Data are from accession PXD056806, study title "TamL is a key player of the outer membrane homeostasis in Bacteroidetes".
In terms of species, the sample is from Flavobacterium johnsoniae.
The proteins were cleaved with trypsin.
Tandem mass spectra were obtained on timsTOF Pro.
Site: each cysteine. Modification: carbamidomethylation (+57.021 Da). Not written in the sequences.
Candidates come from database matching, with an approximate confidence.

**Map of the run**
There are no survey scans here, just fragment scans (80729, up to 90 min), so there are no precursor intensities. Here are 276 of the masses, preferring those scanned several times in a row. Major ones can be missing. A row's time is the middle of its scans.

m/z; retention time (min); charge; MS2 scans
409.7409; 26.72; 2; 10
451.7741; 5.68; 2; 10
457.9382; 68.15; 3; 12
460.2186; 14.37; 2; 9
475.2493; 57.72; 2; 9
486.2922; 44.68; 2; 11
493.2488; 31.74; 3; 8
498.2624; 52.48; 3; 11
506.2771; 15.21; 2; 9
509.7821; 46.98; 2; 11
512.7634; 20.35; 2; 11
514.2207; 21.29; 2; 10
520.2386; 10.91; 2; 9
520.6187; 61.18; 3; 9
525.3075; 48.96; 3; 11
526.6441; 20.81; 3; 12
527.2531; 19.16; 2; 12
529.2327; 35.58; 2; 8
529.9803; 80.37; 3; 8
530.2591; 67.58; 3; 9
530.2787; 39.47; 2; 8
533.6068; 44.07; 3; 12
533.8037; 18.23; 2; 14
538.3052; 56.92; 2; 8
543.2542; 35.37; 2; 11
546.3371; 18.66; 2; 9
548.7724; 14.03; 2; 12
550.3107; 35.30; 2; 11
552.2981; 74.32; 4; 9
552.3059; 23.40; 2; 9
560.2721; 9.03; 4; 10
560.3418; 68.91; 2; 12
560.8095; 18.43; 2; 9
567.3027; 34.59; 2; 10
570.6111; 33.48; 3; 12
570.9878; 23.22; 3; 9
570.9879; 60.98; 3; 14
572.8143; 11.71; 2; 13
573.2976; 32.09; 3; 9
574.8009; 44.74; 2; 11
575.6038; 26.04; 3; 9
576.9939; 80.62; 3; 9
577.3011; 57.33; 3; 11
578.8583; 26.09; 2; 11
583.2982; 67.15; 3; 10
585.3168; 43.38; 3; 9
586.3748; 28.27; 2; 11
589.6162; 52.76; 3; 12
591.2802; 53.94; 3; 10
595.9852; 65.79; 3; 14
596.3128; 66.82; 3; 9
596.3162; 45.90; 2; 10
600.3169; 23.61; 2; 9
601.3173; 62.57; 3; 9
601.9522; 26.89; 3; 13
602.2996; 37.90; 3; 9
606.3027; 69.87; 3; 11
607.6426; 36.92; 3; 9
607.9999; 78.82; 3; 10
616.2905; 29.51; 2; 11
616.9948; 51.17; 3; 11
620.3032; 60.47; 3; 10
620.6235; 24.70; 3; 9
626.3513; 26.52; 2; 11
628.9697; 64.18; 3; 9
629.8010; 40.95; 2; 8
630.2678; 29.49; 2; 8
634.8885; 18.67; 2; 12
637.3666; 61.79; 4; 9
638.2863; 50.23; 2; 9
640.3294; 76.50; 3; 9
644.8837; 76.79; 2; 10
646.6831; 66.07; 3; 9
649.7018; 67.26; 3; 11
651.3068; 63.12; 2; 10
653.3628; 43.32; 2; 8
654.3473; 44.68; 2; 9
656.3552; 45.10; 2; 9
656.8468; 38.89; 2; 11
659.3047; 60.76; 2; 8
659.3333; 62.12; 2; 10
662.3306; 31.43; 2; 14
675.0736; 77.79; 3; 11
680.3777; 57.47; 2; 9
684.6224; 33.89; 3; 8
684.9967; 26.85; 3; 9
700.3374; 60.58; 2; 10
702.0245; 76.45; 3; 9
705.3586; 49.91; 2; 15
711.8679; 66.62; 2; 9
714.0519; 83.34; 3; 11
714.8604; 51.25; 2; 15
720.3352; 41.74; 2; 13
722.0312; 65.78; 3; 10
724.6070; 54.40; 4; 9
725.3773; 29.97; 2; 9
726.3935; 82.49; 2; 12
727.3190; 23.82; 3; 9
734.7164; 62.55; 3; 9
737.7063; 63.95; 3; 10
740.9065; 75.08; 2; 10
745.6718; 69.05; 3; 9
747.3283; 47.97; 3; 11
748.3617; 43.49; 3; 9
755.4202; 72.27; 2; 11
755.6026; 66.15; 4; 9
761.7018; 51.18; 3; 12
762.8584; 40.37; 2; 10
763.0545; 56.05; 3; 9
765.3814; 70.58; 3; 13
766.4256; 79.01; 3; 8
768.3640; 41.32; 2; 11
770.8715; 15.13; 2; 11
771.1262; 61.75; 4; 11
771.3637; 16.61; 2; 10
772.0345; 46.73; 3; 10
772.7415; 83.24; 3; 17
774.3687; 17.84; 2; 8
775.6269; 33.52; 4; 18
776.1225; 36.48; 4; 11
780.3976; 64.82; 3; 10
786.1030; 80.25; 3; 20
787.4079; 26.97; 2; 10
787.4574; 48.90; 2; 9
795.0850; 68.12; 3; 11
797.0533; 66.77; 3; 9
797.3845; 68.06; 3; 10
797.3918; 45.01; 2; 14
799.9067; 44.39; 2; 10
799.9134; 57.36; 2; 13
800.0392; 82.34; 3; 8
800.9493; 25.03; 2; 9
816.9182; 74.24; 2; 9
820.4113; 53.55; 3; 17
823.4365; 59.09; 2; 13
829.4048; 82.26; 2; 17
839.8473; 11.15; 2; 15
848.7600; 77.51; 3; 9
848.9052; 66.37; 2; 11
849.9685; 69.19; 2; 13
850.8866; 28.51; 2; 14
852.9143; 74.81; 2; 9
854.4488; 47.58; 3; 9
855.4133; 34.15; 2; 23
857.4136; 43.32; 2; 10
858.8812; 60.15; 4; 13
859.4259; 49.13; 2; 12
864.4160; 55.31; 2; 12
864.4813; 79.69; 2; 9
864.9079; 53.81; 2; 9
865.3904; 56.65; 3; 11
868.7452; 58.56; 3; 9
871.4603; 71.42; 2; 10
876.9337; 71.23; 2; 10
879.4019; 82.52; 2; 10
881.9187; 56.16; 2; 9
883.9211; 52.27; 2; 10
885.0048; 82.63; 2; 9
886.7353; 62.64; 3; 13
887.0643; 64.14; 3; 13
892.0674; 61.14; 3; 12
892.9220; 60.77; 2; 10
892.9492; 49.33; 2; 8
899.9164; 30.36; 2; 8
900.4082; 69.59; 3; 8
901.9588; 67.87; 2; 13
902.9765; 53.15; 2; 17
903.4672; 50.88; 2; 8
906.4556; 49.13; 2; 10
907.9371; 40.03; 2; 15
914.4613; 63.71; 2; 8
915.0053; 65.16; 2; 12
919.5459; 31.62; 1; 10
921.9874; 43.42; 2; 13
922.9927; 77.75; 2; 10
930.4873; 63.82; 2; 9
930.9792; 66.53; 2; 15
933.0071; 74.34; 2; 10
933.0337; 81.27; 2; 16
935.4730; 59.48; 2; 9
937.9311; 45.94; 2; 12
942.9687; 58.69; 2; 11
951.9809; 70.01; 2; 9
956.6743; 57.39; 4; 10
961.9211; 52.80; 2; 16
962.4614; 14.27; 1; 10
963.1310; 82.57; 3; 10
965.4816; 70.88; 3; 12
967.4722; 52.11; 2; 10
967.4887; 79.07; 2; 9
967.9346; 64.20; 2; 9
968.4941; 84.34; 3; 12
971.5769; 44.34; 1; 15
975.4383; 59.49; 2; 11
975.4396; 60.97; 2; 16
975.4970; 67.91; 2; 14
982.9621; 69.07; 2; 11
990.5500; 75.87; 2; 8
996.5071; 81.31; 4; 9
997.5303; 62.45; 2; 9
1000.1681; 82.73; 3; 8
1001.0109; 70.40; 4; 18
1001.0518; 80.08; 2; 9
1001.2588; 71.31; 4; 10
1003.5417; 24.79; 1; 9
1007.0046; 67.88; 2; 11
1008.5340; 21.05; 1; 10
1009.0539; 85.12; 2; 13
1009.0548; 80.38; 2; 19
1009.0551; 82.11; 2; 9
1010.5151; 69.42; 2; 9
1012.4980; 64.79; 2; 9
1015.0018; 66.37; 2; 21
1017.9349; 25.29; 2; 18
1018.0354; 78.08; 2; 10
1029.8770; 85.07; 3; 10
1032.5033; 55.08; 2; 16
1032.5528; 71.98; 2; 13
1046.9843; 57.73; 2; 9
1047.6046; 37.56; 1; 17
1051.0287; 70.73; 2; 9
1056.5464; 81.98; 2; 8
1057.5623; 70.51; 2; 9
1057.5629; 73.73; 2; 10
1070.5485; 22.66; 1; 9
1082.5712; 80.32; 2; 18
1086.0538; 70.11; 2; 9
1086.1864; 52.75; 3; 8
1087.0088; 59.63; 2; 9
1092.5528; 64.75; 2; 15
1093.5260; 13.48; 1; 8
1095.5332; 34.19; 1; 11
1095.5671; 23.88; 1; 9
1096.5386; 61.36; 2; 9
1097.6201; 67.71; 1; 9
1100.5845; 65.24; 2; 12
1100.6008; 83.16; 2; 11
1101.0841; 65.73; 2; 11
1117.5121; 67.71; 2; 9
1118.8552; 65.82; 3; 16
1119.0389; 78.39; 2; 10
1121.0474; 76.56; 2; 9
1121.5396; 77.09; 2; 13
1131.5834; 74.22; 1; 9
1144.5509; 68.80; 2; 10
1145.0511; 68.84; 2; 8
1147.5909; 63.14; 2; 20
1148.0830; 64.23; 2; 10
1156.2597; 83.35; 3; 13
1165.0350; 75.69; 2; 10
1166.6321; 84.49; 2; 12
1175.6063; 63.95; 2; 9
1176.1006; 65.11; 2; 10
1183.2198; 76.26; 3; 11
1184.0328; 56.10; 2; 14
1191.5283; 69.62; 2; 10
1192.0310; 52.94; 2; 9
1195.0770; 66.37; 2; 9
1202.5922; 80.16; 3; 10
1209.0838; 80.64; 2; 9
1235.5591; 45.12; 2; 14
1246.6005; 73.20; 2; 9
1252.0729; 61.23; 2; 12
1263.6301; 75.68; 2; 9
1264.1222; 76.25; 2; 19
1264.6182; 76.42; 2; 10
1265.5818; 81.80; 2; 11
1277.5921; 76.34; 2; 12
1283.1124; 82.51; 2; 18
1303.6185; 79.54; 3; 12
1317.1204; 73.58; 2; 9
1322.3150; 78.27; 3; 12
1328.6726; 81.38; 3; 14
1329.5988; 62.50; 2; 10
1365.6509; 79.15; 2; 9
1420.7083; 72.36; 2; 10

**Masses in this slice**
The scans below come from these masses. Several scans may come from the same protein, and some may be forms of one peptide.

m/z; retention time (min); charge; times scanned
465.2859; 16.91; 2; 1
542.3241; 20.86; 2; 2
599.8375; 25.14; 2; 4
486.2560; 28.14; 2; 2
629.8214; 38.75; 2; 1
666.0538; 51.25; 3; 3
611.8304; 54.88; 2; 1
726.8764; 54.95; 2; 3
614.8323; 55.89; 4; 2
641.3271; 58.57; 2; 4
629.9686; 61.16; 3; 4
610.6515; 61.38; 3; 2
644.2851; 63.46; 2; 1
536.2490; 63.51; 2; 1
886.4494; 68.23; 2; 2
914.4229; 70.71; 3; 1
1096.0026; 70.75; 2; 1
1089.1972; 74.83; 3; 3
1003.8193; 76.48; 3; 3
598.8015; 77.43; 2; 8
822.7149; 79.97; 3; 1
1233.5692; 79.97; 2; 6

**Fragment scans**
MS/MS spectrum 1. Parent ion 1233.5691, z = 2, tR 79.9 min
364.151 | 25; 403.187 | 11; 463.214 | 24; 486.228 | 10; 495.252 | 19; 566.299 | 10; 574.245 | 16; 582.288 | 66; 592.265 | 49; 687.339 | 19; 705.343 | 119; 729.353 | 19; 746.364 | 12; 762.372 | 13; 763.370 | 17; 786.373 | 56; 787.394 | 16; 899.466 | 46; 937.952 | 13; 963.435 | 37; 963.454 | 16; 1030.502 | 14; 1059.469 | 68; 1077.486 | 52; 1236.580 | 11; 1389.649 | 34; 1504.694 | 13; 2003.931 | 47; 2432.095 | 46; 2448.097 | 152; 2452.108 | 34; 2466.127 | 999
Annotation: 495.25 y4 | 582.29 y5 +S | 729.35 y6 +F | 786.37 y7 +G | 899.47 y8 +L | 1030.50 y9 +M | 1389.65 y12 +PDF | 937.95 y17++ | 2003.93 y18 +E | 364.15 b3 +TDF | 463.21 b4 +V | 592.27 b5 +E | 705.34 b6 +L | 762.37 b7 +G | 963.44 b9 +NS | 1077.49 b10 +N | 574.25 b5-H2O | 687.34 b6-H2O | 1059.47 b10-H2O | 2466.13 p
Proposed sequence: TDFVELGNSNPDFMLGFSNSFK (99%)
Source protein: SusC-like TonB-dependent receptor (Fjoh_4559, A5FB67)

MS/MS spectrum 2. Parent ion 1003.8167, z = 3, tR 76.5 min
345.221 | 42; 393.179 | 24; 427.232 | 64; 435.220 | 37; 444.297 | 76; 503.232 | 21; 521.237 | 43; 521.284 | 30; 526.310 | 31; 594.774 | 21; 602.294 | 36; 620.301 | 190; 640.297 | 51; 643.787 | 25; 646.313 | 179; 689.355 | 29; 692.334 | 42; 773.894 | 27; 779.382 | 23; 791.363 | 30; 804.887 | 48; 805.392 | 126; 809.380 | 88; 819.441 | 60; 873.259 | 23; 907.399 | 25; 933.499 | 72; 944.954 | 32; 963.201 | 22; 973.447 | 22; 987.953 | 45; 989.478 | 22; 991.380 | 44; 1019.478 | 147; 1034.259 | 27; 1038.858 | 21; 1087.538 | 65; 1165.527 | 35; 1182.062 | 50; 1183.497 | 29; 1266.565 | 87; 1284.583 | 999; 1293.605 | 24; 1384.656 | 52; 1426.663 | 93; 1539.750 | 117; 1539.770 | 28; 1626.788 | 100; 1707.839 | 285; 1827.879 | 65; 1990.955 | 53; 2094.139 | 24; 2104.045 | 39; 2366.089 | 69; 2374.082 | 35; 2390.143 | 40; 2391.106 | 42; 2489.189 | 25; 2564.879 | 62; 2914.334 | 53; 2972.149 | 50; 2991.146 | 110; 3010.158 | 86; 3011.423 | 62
Annotation: 435.22 y5 | 646.31 y7 +PN | 809.38 y8 +Y | 1284.58 y12 | 692.33 y13++ +V | 1827.88 y17 | 1990.96 y18 +Y | 2104.05 y19 +I | 2390.14 y22 +GND | 2489.19 y23 +V | 393.18 b4 | 521.24 b5 +Q | 620.30 b6 +V | 791.36 b8 +GN | 1019.48 b10 +DI | 1426.66 b13 +YPF | 1539.75 b14 +I | 1626.79 b15 +S | 1266.57 y12-H2O | 503.23 b5-H2O | 602.29 b6-H2O | 1165.53 b11-NH3 | 1707.84 b16-H2O
Proposed sequence: GTYAQVGNDIYPFISVPTNYYPNGSGSK (99%)
Source protein: SusC-like TonB-dependent receptor (Fjoh_4559, A5FB67)

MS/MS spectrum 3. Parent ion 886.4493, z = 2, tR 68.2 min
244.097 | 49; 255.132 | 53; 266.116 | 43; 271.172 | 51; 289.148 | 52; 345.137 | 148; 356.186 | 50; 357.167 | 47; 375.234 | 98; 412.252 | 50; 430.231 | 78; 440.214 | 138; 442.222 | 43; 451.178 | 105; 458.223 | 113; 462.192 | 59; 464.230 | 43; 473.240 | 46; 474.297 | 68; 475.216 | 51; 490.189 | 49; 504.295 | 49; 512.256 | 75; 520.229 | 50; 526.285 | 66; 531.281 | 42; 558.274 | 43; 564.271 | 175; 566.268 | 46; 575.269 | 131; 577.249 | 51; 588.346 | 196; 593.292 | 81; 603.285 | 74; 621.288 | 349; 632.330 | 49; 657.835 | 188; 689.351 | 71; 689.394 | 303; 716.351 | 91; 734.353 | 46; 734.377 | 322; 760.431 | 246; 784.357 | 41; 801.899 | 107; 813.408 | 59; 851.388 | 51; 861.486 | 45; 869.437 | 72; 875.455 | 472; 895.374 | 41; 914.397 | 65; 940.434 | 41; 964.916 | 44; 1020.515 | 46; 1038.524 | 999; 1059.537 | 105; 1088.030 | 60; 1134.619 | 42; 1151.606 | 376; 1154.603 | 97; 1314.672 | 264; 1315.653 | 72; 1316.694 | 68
Annotation: 375.23 y3 +SLR | 474.30 y4 +V | 588.35 y5 +N | 689.39 y6 +T | 760.43 y7 +A | 875.46 y8 +D | 1038.52 y9 +Y | 1151.61 y10 +I | 1314.67 y11 +Y | 657.84 y11++ | 458.22 b5 | 621.29 b6 +Y | 734.38 b7 +I | 271.17 y2-NH3 | 1020.52 y9-H2O | 440.21 b5-H2O | 603.29 b6-H2O | 716.35 b7-H2O | 430.23 a5 | 593.29 a6
Proposed sequence: GITGEYIYDATNVSLR (99%)
Source protein: SusC-like TonB-dependent receptor (Fjoh_4559, A5FB67)

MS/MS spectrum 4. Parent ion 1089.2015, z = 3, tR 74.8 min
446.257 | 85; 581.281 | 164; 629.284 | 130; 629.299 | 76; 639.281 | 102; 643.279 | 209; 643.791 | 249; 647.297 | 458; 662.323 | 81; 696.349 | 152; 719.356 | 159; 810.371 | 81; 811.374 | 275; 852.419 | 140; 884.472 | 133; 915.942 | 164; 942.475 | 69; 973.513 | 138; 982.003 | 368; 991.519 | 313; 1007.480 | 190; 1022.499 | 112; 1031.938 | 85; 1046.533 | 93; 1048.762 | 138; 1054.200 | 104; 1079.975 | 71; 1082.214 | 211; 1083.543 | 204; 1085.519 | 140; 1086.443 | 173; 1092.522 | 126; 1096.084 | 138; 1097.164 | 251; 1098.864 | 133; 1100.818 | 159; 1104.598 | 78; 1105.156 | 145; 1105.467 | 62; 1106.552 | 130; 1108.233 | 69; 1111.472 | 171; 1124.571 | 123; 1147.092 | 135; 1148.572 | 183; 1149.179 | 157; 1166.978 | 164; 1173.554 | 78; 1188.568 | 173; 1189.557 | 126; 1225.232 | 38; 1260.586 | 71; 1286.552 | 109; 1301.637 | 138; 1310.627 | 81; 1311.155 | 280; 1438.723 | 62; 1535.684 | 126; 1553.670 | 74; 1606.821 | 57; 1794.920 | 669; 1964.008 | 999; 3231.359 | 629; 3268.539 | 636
Annotation: no ion series assigned
Proposed sequence: no confident match

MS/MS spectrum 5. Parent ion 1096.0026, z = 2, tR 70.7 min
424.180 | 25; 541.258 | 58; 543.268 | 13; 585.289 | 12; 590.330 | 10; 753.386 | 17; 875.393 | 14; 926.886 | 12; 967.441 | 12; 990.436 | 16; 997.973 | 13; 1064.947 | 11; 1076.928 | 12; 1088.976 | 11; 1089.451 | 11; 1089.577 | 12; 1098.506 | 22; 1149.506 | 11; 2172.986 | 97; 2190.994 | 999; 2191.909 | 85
Annotation: 590.33 y6 | 753.39 y7 +Y | 875.39 y16++ | 541.26 b6 | 424.18 b5-H2O | 2190.99 p
Proposed sequence: PDGTAVTTMDAQSYYTTVGGR (60%)
Source protein: SusC-like TonB-dependent receptor (Fjoh_4559, A5FB67), if the peptide is right

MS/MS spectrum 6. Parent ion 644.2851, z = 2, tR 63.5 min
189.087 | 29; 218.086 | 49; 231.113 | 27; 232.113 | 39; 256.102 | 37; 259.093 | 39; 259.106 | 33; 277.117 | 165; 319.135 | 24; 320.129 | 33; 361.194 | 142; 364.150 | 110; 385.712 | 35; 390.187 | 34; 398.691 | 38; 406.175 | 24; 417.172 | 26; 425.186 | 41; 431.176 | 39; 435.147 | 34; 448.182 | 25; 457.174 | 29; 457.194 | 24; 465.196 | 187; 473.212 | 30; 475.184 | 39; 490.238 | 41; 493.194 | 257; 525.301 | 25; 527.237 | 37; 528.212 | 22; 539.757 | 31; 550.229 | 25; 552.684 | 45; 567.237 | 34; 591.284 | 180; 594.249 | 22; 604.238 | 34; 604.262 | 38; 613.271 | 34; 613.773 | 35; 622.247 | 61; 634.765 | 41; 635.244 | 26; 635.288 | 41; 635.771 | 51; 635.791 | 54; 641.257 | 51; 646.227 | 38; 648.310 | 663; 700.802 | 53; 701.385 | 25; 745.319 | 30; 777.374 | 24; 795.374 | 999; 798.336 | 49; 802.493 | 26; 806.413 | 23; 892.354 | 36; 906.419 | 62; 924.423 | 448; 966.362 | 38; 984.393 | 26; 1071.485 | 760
Annotation: 361.19 y2 +WR | 490.24 y3 +E | 591.28 y4 +T | 648.31 y5 +G | 795.37 y6 +F | 924.42 y7 +E | 1071.49 y8 +F | 364.15 b3 +SEF | 493.19 b4 +E | 798.34 b7 +FGT | 473.21 y3-NH3 | 777.37 y6-H2O | 906.42 y7-H2O | 527.24 y8-H2O++ | 475.18 b4-H2O | 622.25 b5-H2O | 189.09 a2 | 465.20 a4 | 635.29 p-H2O++ | 635.77 p-NH3++ | 259.11 internal EF-H2O | 277.12 internal EF | 417.17 internal TEW | 635.79 p-H2O++ 13C
Proposed sequence: SEFEFGTEWR (99%)
Source protein: SusC-like TonB-dependent receptor (Fjoh_4559, A5FB67)

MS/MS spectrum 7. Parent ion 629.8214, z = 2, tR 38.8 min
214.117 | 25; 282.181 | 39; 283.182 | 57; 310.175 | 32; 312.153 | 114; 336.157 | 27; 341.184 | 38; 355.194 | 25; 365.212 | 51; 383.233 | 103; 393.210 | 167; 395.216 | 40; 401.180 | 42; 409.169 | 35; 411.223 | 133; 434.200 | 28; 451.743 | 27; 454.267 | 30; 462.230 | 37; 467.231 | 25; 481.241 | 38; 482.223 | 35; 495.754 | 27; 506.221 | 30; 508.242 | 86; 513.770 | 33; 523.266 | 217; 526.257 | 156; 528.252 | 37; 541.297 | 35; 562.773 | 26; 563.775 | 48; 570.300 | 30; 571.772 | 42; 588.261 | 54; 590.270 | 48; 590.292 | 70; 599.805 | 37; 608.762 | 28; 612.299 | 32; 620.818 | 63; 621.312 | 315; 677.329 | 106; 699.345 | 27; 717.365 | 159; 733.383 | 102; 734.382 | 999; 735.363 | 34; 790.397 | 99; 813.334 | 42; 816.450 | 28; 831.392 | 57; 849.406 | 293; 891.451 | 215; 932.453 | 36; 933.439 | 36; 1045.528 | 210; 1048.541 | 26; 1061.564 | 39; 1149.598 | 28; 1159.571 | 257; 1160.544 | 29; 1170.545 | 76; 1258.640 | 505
Annotation: 310.18 y2 +YK | 481.24 y4 +NG | 734.38 y7 +PGV | 849.41 y8 +D | 932.45 y9 +T[Dehydrated] | 1045.53 y10 +L | 523.27 y10++ | 1159.57 y11 +N | 214.12 b2 +VN | 831.39 y8-H2O | 571.77 y11-NH3++ | 393.21 b4-NH3 | 508.24 b5-NH3 | 620.82 p-H2O++ | 621.31 p-NH3++ | 1258.64 p | 312.15 internal LT[Dehydrated]D | 434.20 internal VNGY
Proposed sequence: VNLT[Dehydrated]DPGVNGYK (85%)
Source protein: SusC-like TonB-dependent receptor (Fjoh_4559, A5FB67)

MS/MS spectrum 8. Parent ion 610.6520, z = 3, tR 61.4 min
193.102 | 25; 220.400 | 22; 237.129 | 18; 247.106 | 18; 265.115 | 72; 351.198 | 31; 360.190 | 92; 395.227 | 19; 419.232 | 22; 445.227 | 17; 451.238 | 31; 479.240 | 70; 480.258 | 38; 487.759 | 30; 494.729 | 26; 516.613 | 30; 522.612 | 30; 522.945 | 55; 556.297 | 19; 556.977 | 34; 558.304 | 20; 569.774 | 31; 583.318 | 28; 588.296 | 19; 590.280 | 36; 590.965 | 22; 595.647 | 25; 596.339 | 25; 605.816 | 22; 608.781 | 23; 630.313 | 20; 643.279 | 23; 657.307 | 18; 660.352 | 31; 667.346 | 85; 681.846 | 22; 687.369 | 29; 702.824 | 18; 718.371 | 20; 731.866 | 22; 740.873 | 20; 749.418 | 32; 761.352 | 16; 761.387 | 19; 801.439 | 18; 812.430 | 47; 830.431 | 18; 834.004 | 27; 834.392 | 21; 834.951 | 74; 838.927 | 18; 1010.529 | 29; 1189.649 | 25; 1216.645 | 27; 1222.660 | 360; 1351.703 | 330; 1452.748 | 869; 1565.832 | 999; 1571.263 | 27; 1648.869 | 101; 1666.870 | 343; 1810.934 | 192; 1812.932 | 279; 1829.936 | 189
Annotation: 351.20 y3 +GFK | 749.42 y7 | 583.32 y10++ +RPY | 1222.66 y11 +G | 1351.70 y12 +E | 1452.75 y13 +T | 1565.83 y14 +L | 522.61 y14+++ | 1666.87 y15 +T | 556.30 y15+++ | 265.12 b2 +YT | 569.77 b10++ | 718.37 y13-NH3++ | 1648.87 y15-H2O | 247.11 b2-H2O | 360.19 b3-H2O | 590.28 b5-H2O | 667.35 b12-NH3++ | 731.87 b13-NH3++ | 1829.94 p | 445.23 internal TLTE | 522.95 y14+++ 13C
Proposed sequence: YTLTEGRPYGVIEGFK (98%)
Source protein: SusC-like TonB-dependent receptor (Fjoh_4559, A5FB67)

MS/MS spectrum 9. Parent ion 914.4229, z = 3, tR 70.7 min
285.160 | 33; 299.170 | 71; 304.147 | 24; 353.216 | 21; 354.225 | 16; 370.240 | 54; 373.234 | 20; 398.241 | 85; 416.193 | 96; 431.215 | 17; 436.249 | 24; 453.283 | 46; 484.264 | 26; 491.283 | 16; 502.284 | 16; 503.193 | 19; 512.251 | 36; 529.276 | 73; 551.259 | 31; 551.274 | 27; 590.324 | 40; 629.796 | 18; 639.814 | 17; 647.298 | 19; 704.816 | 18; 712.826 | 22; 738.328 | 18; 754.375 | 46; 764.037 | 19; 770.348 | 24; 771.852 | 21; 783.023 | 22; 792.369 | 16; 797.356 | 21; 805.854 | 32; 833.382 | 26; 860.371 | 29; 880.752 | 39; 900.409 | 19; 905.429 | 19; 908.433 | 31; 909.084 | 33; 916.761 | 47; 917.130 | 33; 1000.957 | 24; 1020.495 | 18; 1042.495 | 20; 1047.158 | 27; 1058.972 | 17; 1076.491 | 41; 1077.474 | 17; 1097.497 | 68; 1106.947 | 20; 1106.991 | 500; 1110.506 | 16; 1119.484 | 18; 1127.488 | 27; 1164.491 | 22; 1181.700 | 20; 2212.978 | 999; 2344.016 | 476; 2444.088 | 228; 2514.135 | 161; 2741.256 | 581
Annotation: 590.32 y6 | 2212.98 y21 | 1106.99 y21++ | 2344.02 y22 +M | 2514.14 y24 +AV | 299.17 b3 +INA | 398.24 b4 +V | 529.28 b5 +M | 512.25 b5-NH3 | 908.43 p-H2O+++ | 2741.26 p | 416.19 internal NAVM
Proposed sequence: INAVMPDGTAVTTMDAQSYYTTVGGR plus a sodium ion in place of a proton (+21.982 Da), site not determined (40%)
Source protein: SusC-like TonB-dependent receptor (Fjoh_4559, A5FB67), if the peptide is right

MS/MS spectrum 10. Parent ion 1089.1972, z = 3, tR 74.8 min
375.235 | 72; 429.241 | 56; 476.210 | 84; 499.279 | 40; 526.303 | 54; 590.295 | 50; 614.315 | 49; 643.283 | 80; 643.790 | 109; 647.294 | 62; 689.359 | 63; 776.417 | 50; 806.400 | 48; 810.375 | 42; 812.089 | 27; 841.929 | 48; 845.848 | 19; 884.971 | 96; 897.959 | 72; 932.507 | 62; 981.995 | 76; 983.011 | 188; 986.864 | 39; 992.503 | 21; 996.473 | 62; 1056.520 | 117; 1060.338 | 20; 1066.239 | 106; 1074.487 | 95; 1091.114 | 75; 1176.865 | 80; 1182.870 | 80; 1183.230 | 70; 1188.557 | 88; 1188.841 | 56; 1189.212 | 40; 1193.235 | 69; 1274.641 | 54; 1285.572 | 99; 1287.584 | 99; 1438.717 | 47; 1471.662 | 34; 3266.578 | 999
Annotation: 647.29 y7 | 810.38 y8 +Y | 1285.57 y12 | 643.28 y12++ | 1471.66 y14 +SV | 996.47 y18++ | 776.42 b7 | 932.51 b9 +VG | 1274.64 b12 +NDI | 897.96 b16++ | 429.24 b8-H2O++ | 982.00 b18-H2O++ | 643.79 y12++ 13C
Proposed sequence: VRGTYAQVGNDIYPFISVPTNYYPN[Deamidated]GSGSK (50%)
Source protein: SusC-like TonB-dependent receptor (Fjoh_4559, A5FB67), if the peptide is right

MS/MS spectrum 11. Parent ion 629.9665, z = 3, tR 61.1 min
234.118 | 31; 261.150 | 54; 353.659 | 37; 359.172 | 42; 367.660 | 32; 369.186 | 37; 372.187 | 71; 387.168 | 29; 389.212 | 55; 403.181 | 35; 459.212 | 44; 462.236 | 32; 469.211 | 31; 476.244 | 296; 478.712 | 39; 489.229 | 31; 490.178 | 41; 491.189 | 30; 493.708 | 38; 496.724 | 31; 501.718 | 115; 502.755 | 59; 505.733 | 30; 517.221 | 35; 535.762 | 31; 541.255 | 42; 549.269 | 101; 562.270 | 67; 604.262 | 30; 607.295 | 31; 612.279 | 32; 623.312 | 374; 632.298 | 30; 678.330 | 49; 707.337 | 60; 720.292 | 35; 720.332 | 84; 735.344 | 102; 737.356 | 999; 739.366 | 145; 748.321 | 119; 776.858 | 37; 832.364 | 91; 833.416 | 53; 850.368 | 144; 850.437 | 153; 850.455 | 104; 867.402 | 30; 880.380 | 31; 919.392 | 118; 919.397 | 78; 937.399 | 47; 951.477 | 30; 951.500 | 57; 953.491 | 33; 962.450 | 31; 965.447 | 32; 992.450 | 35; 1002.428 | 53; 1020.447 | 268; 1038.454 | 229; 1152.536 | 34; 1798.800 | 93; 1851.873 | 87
Annotation: 389.21 y3 +QNK | 476.24 y4 +S | 623.31 y5 +F | 737.36 y6 +N | 369.19 y6++ | 850.44 y7 +I | 951.50 y8 +T | 549.27 b5 | 735.34 b6 +W | 850.37 b7 +D | 937.40 b8 +S | 469.21 b8++ | 1038.45 b9 +T | 372.19 y3-NH3 | 459.21 y4-NH3 | 720.33 y6-NH3 | 833.42 y7-NH3 | 359.17 b6-H2O++ | 832.36 b7-H2O | 919.40 b8-H2O | 1020.45 b9-H2O | 462.24 internal INFS
Proposed sequence: GDKFTWDSTINFSQNK (99%)
Source protein: SusC-like TonB-dependent receptor (Fjoh_4559, A5FB67)

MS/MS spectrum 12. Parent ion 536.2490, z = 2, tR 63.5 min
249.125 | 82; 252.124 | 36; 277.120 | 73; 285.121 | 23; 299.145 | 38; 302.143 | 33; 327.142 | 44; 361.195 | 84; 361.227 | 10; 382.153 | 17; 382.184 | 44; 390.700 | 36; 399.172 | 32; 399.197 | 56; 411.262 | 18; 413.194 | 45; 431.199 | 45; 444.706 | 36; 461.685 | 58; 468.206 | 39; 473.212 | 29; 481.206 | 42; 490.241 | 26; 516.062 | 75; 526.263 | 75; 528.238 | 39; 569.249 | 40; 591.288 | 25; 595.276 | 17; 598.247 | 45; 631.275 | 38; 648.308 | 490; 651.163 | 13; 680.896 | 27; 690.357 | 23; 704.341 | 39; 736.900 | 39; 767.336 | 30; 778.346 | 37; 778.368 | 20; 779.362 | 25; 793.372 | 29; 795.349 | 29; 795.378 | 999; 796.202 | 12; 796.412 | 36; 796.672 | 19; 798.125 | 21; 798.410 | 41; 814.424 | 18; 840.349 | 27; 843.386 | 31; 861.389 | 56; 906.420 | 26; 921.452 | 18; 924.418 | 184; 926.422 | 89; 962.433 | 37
Against scan 6, the neutral mass is about 216.07 Da lighter. The peaks in common include scan 6's y2, y3, y4, y5, y6 and y7. Moved by the same mass: that scan's b4 to 277.12 (b2 here).
Annotation: 361.20 y2 +WR | 490.24 y3 +E | 591.29 y4 +T | 648.31 y5 +G | 795.38 y6 +F | 924.42 y7 +E | 277.12 b2 +FE | 481.21 b4 +FG | 473.21 y3-NH3 | 631.28 y5-NH3 | 778.35 y6-NH3 | 249.13 a2
Proposed sequence: FEFGTEWR (99%)
Source protein: SusC-like TonB-dependent receptor (Fjoh_4559, A5FB67)

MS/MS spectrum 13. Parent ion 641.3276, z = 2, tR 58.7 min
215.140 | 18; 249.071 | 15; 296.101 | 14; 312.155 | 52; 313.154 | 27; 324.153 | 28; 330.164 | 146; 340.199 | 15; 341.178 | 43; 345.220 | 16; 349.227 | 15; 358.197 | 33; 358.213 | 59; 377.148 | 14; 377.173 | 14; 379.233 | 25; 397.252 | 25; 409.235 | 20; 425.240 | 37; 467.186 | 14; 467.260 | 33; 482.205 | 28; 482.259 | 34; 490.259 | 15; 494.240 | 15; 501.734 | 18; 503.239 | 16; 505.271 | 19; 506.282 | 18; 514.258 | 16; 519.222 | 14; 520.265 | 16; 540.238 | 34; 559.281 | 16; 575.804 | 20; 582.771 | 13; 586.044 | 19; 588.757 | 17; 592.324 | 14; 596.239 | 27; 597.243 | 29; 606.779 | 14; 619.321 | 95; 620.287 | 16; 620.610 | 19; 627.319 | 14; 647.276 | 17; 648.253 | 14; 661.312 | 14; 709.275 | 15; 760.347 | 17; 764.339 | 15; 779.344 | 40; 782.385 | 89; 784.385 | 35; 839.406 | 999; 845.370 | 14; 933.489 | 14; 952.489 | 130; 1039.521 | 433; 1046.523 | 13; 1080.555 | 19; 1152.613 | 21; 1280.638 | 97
Annotation: 358.21 y3 +NPK | 619.32 y5 +NF | 782.39 y6 +Y | 839.41 y7 +G | 952.49 y8 +I | 1039.52 y9 +S | 520.27 y9++ | 1152.61 y10 +I | 330.16 b3 +EIS | 340.20 y3-H2O | 341.18 y3-NH3 | 312.16 b3-H2O | 425.24 b4-H2O | 482.26 b5-H2O | 760.35 b7-NH3 | 215.14 a2 | 482.21 internal GYNF
Proposed sequence: EISIGYNFNPK (99%)
Source protein: SusC-like TonB-dependent receptor (Fjoh_4559, A5FB67)

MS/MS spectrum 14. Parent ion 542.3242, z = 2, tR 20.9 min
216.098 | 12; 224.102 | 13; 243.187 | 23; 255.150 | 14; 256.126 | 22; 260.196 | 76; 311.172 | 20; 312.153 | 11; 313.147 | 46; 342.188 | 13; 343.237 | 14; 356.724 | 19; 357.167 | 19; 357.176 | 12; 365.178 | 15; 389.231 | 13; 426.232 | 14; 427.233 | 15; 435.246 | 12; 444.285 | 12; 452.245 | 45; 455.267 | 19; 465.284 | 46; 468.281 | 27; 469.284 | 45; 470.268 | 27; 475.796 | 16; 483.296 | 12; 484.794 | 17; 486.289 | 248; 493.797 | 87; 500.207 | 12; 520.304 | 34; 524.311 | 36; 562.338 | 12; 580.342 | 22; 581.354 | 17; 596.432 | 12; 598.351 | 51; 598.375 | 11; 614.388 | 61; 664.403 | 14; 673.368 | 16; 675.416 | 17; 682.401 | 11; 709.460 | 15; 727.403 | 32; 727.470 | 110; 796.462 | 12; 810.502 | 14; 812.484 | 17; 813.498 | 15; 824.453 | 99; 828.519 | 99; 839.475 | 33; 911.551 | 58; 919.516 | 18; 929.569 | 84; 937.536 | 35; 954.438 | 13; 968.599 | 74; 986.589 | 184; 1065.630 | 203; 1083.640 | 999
Annotation: 260.20 y2 +LK | 486.29 y4 +PE | 614.39 y5 +K | 727.47 y6 +L | 828.52 y7 +T | 929.57 y8 +T | 465.28 y8++ | 986.59 y9 +G | 493.80 y9++ | 256.13 b3 +PGT | 357.18 b4 +T | 470.27 b5 +L | 598.35 b6 +K | 824.45 b8 +PE | 937.54 b9 +L | 468.28 y4-H2O | 709.46 y6-H2O | 810.50 y7-H2O | 911.55 y8-H2O | 484.79 y9-H2O++ | 452.25 b5-H2O | 580.34 b6-H2O | 919.52 b9-H2O | 1083.64 p
Proposed sequence: PGTTLKPELK (99%)
Source protein: SusC-like TonB-dependent receptor (Fjoh_4559, A5FB67)

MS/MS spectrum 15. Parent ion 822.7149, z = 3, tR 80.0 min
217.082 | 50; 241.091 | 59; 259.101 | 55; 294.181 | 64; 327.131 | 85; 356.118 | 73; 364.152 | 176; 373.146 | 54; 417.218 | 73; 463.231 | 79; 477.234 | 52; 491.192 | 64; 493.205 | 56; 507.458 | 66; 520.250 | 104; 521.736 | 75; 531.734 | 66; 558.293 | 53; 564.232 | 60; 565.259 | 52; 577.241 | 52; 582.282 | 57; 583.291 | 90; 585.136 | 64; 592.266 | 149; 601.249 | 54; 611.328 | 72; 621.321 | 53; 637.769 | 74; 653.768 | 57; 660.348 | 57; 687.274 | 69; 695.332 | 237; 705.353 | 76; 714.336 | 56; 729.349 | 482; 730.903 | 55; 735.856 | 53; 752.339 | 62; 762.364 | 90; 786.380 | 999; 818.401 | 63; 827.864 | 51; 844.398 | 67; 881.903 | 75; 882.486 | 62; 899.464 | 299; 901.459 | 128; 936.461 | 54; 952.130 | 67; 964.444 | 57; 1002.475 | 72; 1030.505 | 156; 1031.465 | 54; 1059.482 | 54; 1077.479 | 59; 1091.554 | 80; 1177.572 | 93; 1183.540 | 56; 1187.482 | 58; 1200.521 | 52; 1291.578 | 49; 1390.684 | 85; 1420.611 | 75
The same neutral mass as scan 1, at another charge and at about the same time. Recurring here: that scan's b6, b7, b10, y5, y6, y7, y8 and y9.
Annotation: 294.18 y2 +FK | 582.28 y5 +SNS | 729.35 y6 +F | 786.38 y7 +G | 899.46 y8 +L | 1030.51 y9 +M | 1177.57 y10 +F | 695.33 y12++ +PD | 752.34 y13++ +N | 1002.48 y18++ | 217.08 b2 +TD | 364.15 b3 +F | 592.27 b5 +VE | 705.35 b6 +L | 762.36 b7 +G | 1077.48 b10 +NSN | 565.26 y5-NH3 | 1059.48 b10-H2O | 327.13 internal NPD | 373.15 internal GNSN
Proposed sequence: TDFVELGNSNPDFMLGFSNSFK (99%)
Source protein: SusC-like TonB-dependent receptor (Fjoh_4559, A5FB67)

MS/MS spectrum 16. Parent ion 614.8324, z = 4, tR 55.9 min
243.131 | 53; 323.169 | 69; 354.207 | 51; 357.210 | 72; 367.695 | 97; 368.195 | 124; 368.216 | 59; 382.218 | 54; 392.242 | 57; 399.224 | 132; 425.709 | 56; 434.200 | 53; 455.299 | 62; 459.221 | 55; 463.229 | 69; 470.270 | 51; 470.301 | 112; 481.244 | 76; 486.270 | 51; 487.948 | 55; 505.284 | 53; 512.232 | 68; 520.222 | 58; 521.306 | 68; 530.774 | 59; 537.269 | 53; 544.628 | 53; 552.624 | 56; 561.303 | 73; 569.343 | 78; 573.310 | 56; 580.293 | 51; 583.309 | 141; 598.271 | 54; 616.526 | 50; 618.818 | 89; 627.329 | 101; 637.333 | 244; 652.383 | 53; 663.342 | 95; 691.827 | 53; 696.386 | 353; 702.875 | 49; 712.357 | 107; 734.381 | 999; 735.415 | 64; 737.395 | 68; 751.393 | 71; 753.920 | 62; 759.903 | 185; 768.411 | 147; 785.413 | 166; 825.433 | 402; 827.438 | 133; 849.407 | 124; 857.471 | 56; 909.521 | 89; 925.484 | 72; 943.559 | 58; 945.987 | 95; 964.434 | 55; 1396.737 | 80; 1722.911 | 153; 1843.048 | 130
Relative to scan 7, this peptide measures about 1197.67 Da heavier. Recurring here: that scan's y4, y7 and y8.
Annotation: 481.24 y4 | 637.33 y6 +GV | 734.38 y7 +P | 367.70 y7++ | 849.41 y8 +D | 702.88 y13++ | 759.90 y15++ +GG | 544.63 y16+++ +L | 357.21 b3 +VKE | 470.30 b4 +I | 696.39 b6 +PE | 825.43 b7 +E | 753.92 b14++ | 1722.91 b16 +TD | 463.23 y4-H2O | 580.29 y11-H2O++ | 751.39 y15-NH3++ | 243.13 internal EI | 434.20 internal VNGY | 455.30 internal KVNL
Proposed sequence: VKEIPEELGGKVNLTDPGVNGYK (99%)
Source protein: SusC-like TonB-dependent receptor (Fjoh_4559, A5FB67)

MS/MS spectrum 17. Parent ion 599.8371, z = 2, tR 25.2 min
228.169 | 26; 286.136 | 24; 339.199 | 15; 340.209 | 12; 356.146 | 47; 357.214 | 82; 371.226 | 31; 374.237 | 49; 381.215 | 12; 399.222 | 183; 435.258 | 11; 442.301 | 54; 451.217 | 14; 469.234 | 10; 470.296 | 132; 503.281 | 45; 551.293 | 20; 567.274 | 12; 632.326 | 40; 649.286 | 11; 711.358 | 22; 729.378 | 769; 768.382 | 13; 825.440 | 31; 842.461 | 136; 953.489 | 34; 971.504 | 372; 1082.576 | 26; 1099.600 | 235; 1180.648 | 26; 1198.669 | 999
Compared with scan 16, the neutral mass is about 1257.64 Da lighter. Recurring here: that scan's b3, b4 and b7.
Annotation: 374.24 y4 | 503.28 y5 +E | 632.33 y6 +E | 729.38 y7 +P | 842.46 y8 +I | 971.50 y9 +E | 1099.60 y10 +K | 228.17 b2 +VK | 357.21 b3 +E | 470.30 b4 +I | 825.44 b7 +PEE | 711.36 y7-H2O | 953.49 y9-H2O | 1082.58 y10-NH3 | 339.20 b3-H2O | 442.30 a4 | 1198.67 p | 356.15 internal PEE | 371.23 internal KEI
Proposed sequence: VKEIPEELGGK (99%)
Source protein: SusC-like TonB-dependent receptor (Fjoh_4559, A5FB67)

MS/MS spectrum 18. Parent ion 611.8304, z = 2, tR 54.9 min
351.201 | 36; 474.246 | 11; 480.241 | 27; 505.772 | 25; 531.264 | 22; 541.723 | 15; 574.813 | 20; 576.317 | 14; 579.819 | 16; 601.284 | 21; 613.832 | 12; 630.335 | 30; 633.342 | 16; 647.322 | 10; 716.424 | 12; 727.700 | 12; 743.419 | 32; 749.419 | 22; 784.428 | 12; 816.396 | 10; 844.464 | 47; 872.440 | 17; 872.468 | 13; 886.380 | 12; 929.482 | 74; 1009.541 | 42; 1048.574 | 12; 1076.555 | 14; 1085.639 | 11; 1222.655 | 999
Annotation: 351.20 y3 +GFK | 480.24 y4 +E | 749.42 y7 +GVI | 1009.54 y9 +PY | 474.25 b4 | 531.26 b5 +G | 630.34 b6 +V | 743.42 b7 +I | 872.47 b8 +E | 929.48 b9 +G | 1076.56 b10 +F | 574.81 y10-NH3++ | 844.46 a8 | 1222.66 p
Proposed sequence: GRPYGVIEGFK (99%)
Source protein: SusC-like TonB-dependent receptor (Fjoh_4559, A5FB67)

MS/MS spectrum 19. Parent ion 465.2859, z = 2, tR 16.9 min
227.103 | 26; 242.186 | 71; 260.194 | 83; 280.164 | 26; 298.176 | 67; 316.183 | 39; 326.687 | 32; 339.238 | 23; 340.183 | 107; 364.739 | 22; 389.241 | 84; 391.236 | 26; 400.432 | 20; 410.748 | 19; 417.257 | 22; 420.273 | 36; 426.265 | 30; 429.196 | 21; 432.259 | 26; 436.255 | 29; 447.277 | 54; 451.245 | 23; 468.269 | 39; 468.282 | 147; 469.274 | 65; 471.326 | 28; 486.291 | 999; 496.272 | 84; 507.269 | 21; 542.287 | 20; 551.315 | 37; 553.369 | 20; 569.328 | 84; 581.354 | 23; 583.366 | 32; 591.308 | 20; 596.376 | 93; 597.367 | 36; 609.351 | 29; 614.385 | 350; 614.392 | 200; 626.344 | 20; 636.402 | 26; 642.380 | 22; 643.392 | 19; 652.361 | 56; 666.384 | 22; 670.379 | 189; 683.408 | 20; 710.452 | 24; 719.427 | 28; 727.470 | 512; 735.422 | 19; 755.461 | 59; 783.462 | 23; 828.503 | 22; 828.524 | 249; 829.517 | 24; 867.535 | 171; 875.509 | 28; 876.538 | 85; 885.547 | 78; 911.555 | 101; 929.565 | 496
Against scan 14, the neutral mass is about 154.08 Da lighter. Recurring here: scan 14's y2, y4, y5, y6 and y7. Shifted by that mass: scan 14's b5 to 316.18 (b3 here), b8 to 670.38 (b6 here), b9 to 783.46 (b7 here).
Annotation: 260.19 y2 +LK | 389.24 y3 +E | 486.29 y4 +P | 614.39 y5 +K | 727.47 y6 +L | 828.52 y7 +T | 316.18 b3 +TTL | 670.38 b6 +KPE | 783.46 b7 +L | 242.19 y2-H2O | 468.28 y4-H2O | 469.27 y4-NH3 | 596.38 y5-H2O | 597.37 y5-NH3 | 710.45 y6-NH3 | 298.18 b3-H2O | 426.27 b4-H2O | 652.36 b6-H2O | 326.69 b6-H2O++ | 642.38 a6 | 755.46 a7 | 929.57 p | 227.10 internal PE | 339.24 internal LKP
Proposed sequence: TTLKPELK (99%)
Source protein: SusC-like TonB-dependent receptor (Fjoh_4559, A5FB67)

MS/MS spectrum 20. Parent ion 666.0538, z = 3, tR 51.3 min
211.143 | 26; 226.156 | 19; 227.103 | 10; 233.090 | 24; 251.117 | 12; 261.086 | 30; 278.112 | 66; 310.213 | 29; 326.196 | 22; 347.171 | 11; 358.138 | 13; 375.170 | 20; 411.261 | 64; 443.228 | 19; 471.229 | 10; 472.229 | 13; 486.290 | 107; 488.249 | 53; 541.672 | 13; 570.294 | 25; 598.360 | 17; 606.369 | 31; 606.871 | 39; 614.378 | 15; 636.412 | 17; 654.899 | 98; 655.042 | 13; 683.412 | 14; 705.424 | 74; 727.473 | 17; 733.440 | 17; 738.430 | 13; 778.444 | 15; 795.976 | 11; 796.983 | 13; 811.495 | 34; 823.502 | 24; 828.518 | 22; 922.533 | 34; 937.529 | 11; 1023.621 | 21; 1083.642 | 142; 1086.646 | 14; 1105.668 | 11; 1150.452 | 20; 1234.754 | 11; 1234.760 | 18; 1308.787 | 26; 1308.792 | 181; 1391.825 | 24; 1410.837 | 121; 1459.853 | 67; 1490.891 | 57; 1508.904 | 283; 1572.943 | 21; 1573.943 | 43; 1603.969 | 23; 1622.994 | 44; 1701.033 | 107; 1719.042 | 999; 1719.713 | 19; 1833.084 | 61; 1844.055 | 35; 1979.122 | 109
Compared with scan 14, the neutral mass is about 912.51 Da heavier. Shared peaks include scan 14's y4, y5, y6 and y7.
Annotation: 486.29 y4 | 614.38 y5 +K | 727.47 y6 +L | 828.52 y7 +T | 1083.64 y10 +PGT | 606.37 y11++ +K | 1308.79 y12 +P | 654.90 y12++ | 705.42 y13++ +T | 1508.90 y14 +V | 811.50 y15++ +L | 1719.04 y16 +P | 1833.08 y17 +N | 278.11 b2 +YN | 375.17 b3 +P | 488.25 b4 +L | 1391.83 y13-H2O | 1490.89 y14-H2O | 1603.97 y15-H2O | 1701.03 y16-H2O | 261.09 b2-NH3 | 358.14 b3-NH3 | 471.23 b4-NH3 | 570.29 b5-NH3 | 347.17 a3 | 211.14 internal PL | 226.16 internal PK | 227.10 internal PE | 310.21 internal PLV | 411.26 internal PLVT | 606.87 y11++ 13C
Proposed sequence: YNPLVTPKPGTTLKPELK (99%)
Source protein: SusC-like TonB-dependent receptor (Fjoh_4559, A5FB67)

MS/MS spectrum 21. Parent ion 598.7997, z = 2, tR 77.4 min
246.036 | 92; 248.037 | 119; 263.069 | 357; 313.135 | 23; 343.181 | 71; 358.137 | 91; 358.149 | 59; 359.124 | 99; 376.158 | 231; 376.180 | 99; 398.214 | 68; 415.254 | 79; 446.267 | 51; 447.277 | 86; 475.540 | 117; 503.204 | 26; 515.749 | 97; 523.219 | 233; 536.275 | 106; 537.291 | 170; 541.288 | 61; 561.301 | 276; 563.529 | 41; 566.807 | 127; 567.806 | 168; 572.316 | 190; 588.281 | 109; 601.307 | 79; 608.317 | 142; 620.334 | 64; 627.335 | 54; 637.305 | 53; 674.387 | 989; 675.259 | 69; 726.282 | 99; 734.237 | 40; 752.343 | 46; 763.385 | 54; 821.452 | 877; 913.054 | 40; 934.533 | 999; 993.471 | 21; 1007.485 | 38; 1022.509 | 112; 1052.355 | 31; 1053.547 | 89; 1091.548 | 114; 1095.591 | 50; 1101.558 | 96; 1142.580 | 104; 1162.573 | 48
Annotation: 446.27 y4 | 561.30 y5 +D | 674.39 y6 +L | 821.45 y7 +F | 934.53 y8 +L | 541.29 y9++ +M[Oxidation] | 263.07 b2 +DM[Oxidation] | 376.16 b3 +L | 523.22 b4 +F | 358.15 b3-H2O
Proposed sequence: DM[Oxidation]LFLDLTGR (99%)
Source protein: SusC-like TonB-dependent receptor (Fjoh_4559, A5FB67)

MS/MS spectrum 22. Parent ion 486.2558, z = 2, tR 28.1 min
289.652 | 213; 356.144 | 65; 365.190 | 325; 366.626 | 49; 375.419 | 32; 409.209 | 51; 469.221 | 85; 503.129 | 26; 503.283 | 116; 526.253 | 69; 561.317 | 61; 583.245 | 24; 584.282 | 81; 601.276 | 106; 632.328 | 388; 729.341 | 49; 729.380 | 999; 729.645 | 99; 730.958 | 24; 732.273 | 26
Relative to scan 17, this peptide measures about 227.16 Da lighter. The peaks in common include scan 17's y5, y6 and y7.
Annotation: 503.28 y5 | 632.33 y6 +E | 729.38 y7 +P | 365.19 y7++ | 469.22 b4 | 356.14 internal PEE | 526.25 internal PEELG
Proposed sequence: EIPEELGGK (90%)
Source protein: SusC-like TonB-dependent receptor (Fjoh_4559, A5FB67)

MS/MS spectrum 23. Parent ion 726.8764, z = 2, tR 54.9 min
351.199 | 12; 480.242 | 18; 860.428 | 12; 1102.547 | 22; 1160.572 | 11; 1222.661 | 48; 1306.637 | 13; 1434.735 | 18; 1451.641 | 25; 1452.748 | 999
Compared with scan 18, the neutral mass is about 230.09 Da heavier. Shared peaks include that scan's y3 and y4. Moved by the same mass: scan 18's b6 to 860.43 (b8 here), b8 to 1102.55 (b10 here), b10 to 1306.64 (b12 here).
Annotation: 351.20 y3 +GFK | 480.24 y4 +E | 1222.66 y11 | 860.43 b8 | 1102.55 b10 +IE | 1306.64 b12 +GF | 1452.75 p
Proposed sequence: TEGRPYGVIEGFK (90%)
Source protein: SusC-like TonB-dependent receptor (Fjoh_4559, A5FB67)

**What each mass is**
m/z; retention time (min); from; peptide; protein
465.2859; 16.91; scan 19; TTLKPELK; SusC-like TonB-dependent receptor (A5FB67)
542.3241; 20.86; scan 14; PGTTLKPELK; SusC-like TonB-dependent receptor (A5FB67)
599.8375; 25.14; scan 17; VKEIPEELGGK; SusC-like TonB-dependent receptor (A5FB67)
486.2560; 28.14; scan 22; EIPEELGGK; SusC-like TonB-dependent receptor (A5FB67)
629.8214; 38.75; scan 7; VNLT[Dehydrated]DPGVNGYK; SusC-like TonB-dependent receptor (A5FB67)
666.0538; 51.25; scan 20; YNPLVTPKPGTTLKPELK; SusC-like TonB-dependent receptor (A5FB67)
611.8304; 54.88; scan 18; GRPYGVIEGFK; SusC-like TonB-dependent receptor (A5FB67)
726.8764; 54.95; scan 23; TEGRPYGVIEGFK; SusC-like TonB-dependent receptor (A5FB67)
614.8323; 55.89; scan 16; VKEIPEELGGKVNLTDPGVNGYK; SusC-like TonB-dependent receptor (A5FB67)
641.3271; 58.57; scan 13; EISIGYNFNPK; SusC-like TonB-dependent receptor (A5FB67)
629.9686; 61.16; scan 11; GDKFTWDSTINFSQNK; SusC-like TonB-dependent receptor (A5FB67)
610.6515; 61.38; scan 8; YTLTEGRPYGVIEGFK; SusC-like TonB-dependent receptor (A5FB67)
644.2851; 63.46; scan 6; SEFEFGTEWR; SusC-like TonB-dependent receptor (A5FB67)
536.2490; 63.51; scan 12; FEFGTEWR; SusC-like TonB-dependent receptor (A5FB67)
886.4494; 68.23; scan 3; GITGEYIYDATNVSLR; SusC-like TonB-dependent receptor (A5FB67)
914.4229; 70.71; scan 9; INAVMPDGTAVTTMDAQSYYTTVGGR with a sodium ion in place of a proton (+21.982 Da) (unlocalised) (only a guess); SusC-like TonB-dependent receptor (A5FB67), if the peptide is right
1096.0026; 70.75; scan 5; PDGTAVTTMDAQSYYTTVGGR (uncertain); SusC-like TonB-dependent receptor (A5FB67), if the peptide is right
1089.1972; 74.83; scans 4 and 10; VRGTYAQVGNDIYPFISVPTNYYPN[Deamidated]GSGSK (uncertain); SusC-like TonB-dependent receptor (A5FB67), if the peptide is right
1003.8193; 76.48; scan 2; GTYAQVGNDIYPFISVPTNYYPNGSGSK; SusC-like TonB-dependent receptor (A5FB67)
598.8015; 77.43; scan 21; DM[Oxidation]LFLDLTGR; SusC-like TonB-dependent receptor (A5FB67)
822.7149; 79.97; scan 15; TDFVELGNSNPDFMLGFSNSFK; SusC-like TonB-dependent receptor (A5FB67)
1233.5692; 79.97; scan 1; TDFVELGNSNPDFMLGFSNSFK; SusC-like TonB-dependent receptor (A5FB67)

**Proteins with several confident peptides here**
- Scans 1, 2, 3, 6, 7, 8, 11, 12, 13, 14, 15, 16, 17, 18, 19, 20, 21, 22 and 23: 18 peptides of SusC-like TonB-dependent receptor (Fjoh_4559, A5FB67). These scans cover residues 587-596, 639-694, 754-769, 772-810, 830-851 and 924-950 of its 1010 residues. Scans 5, 9 and 10 may belong here too.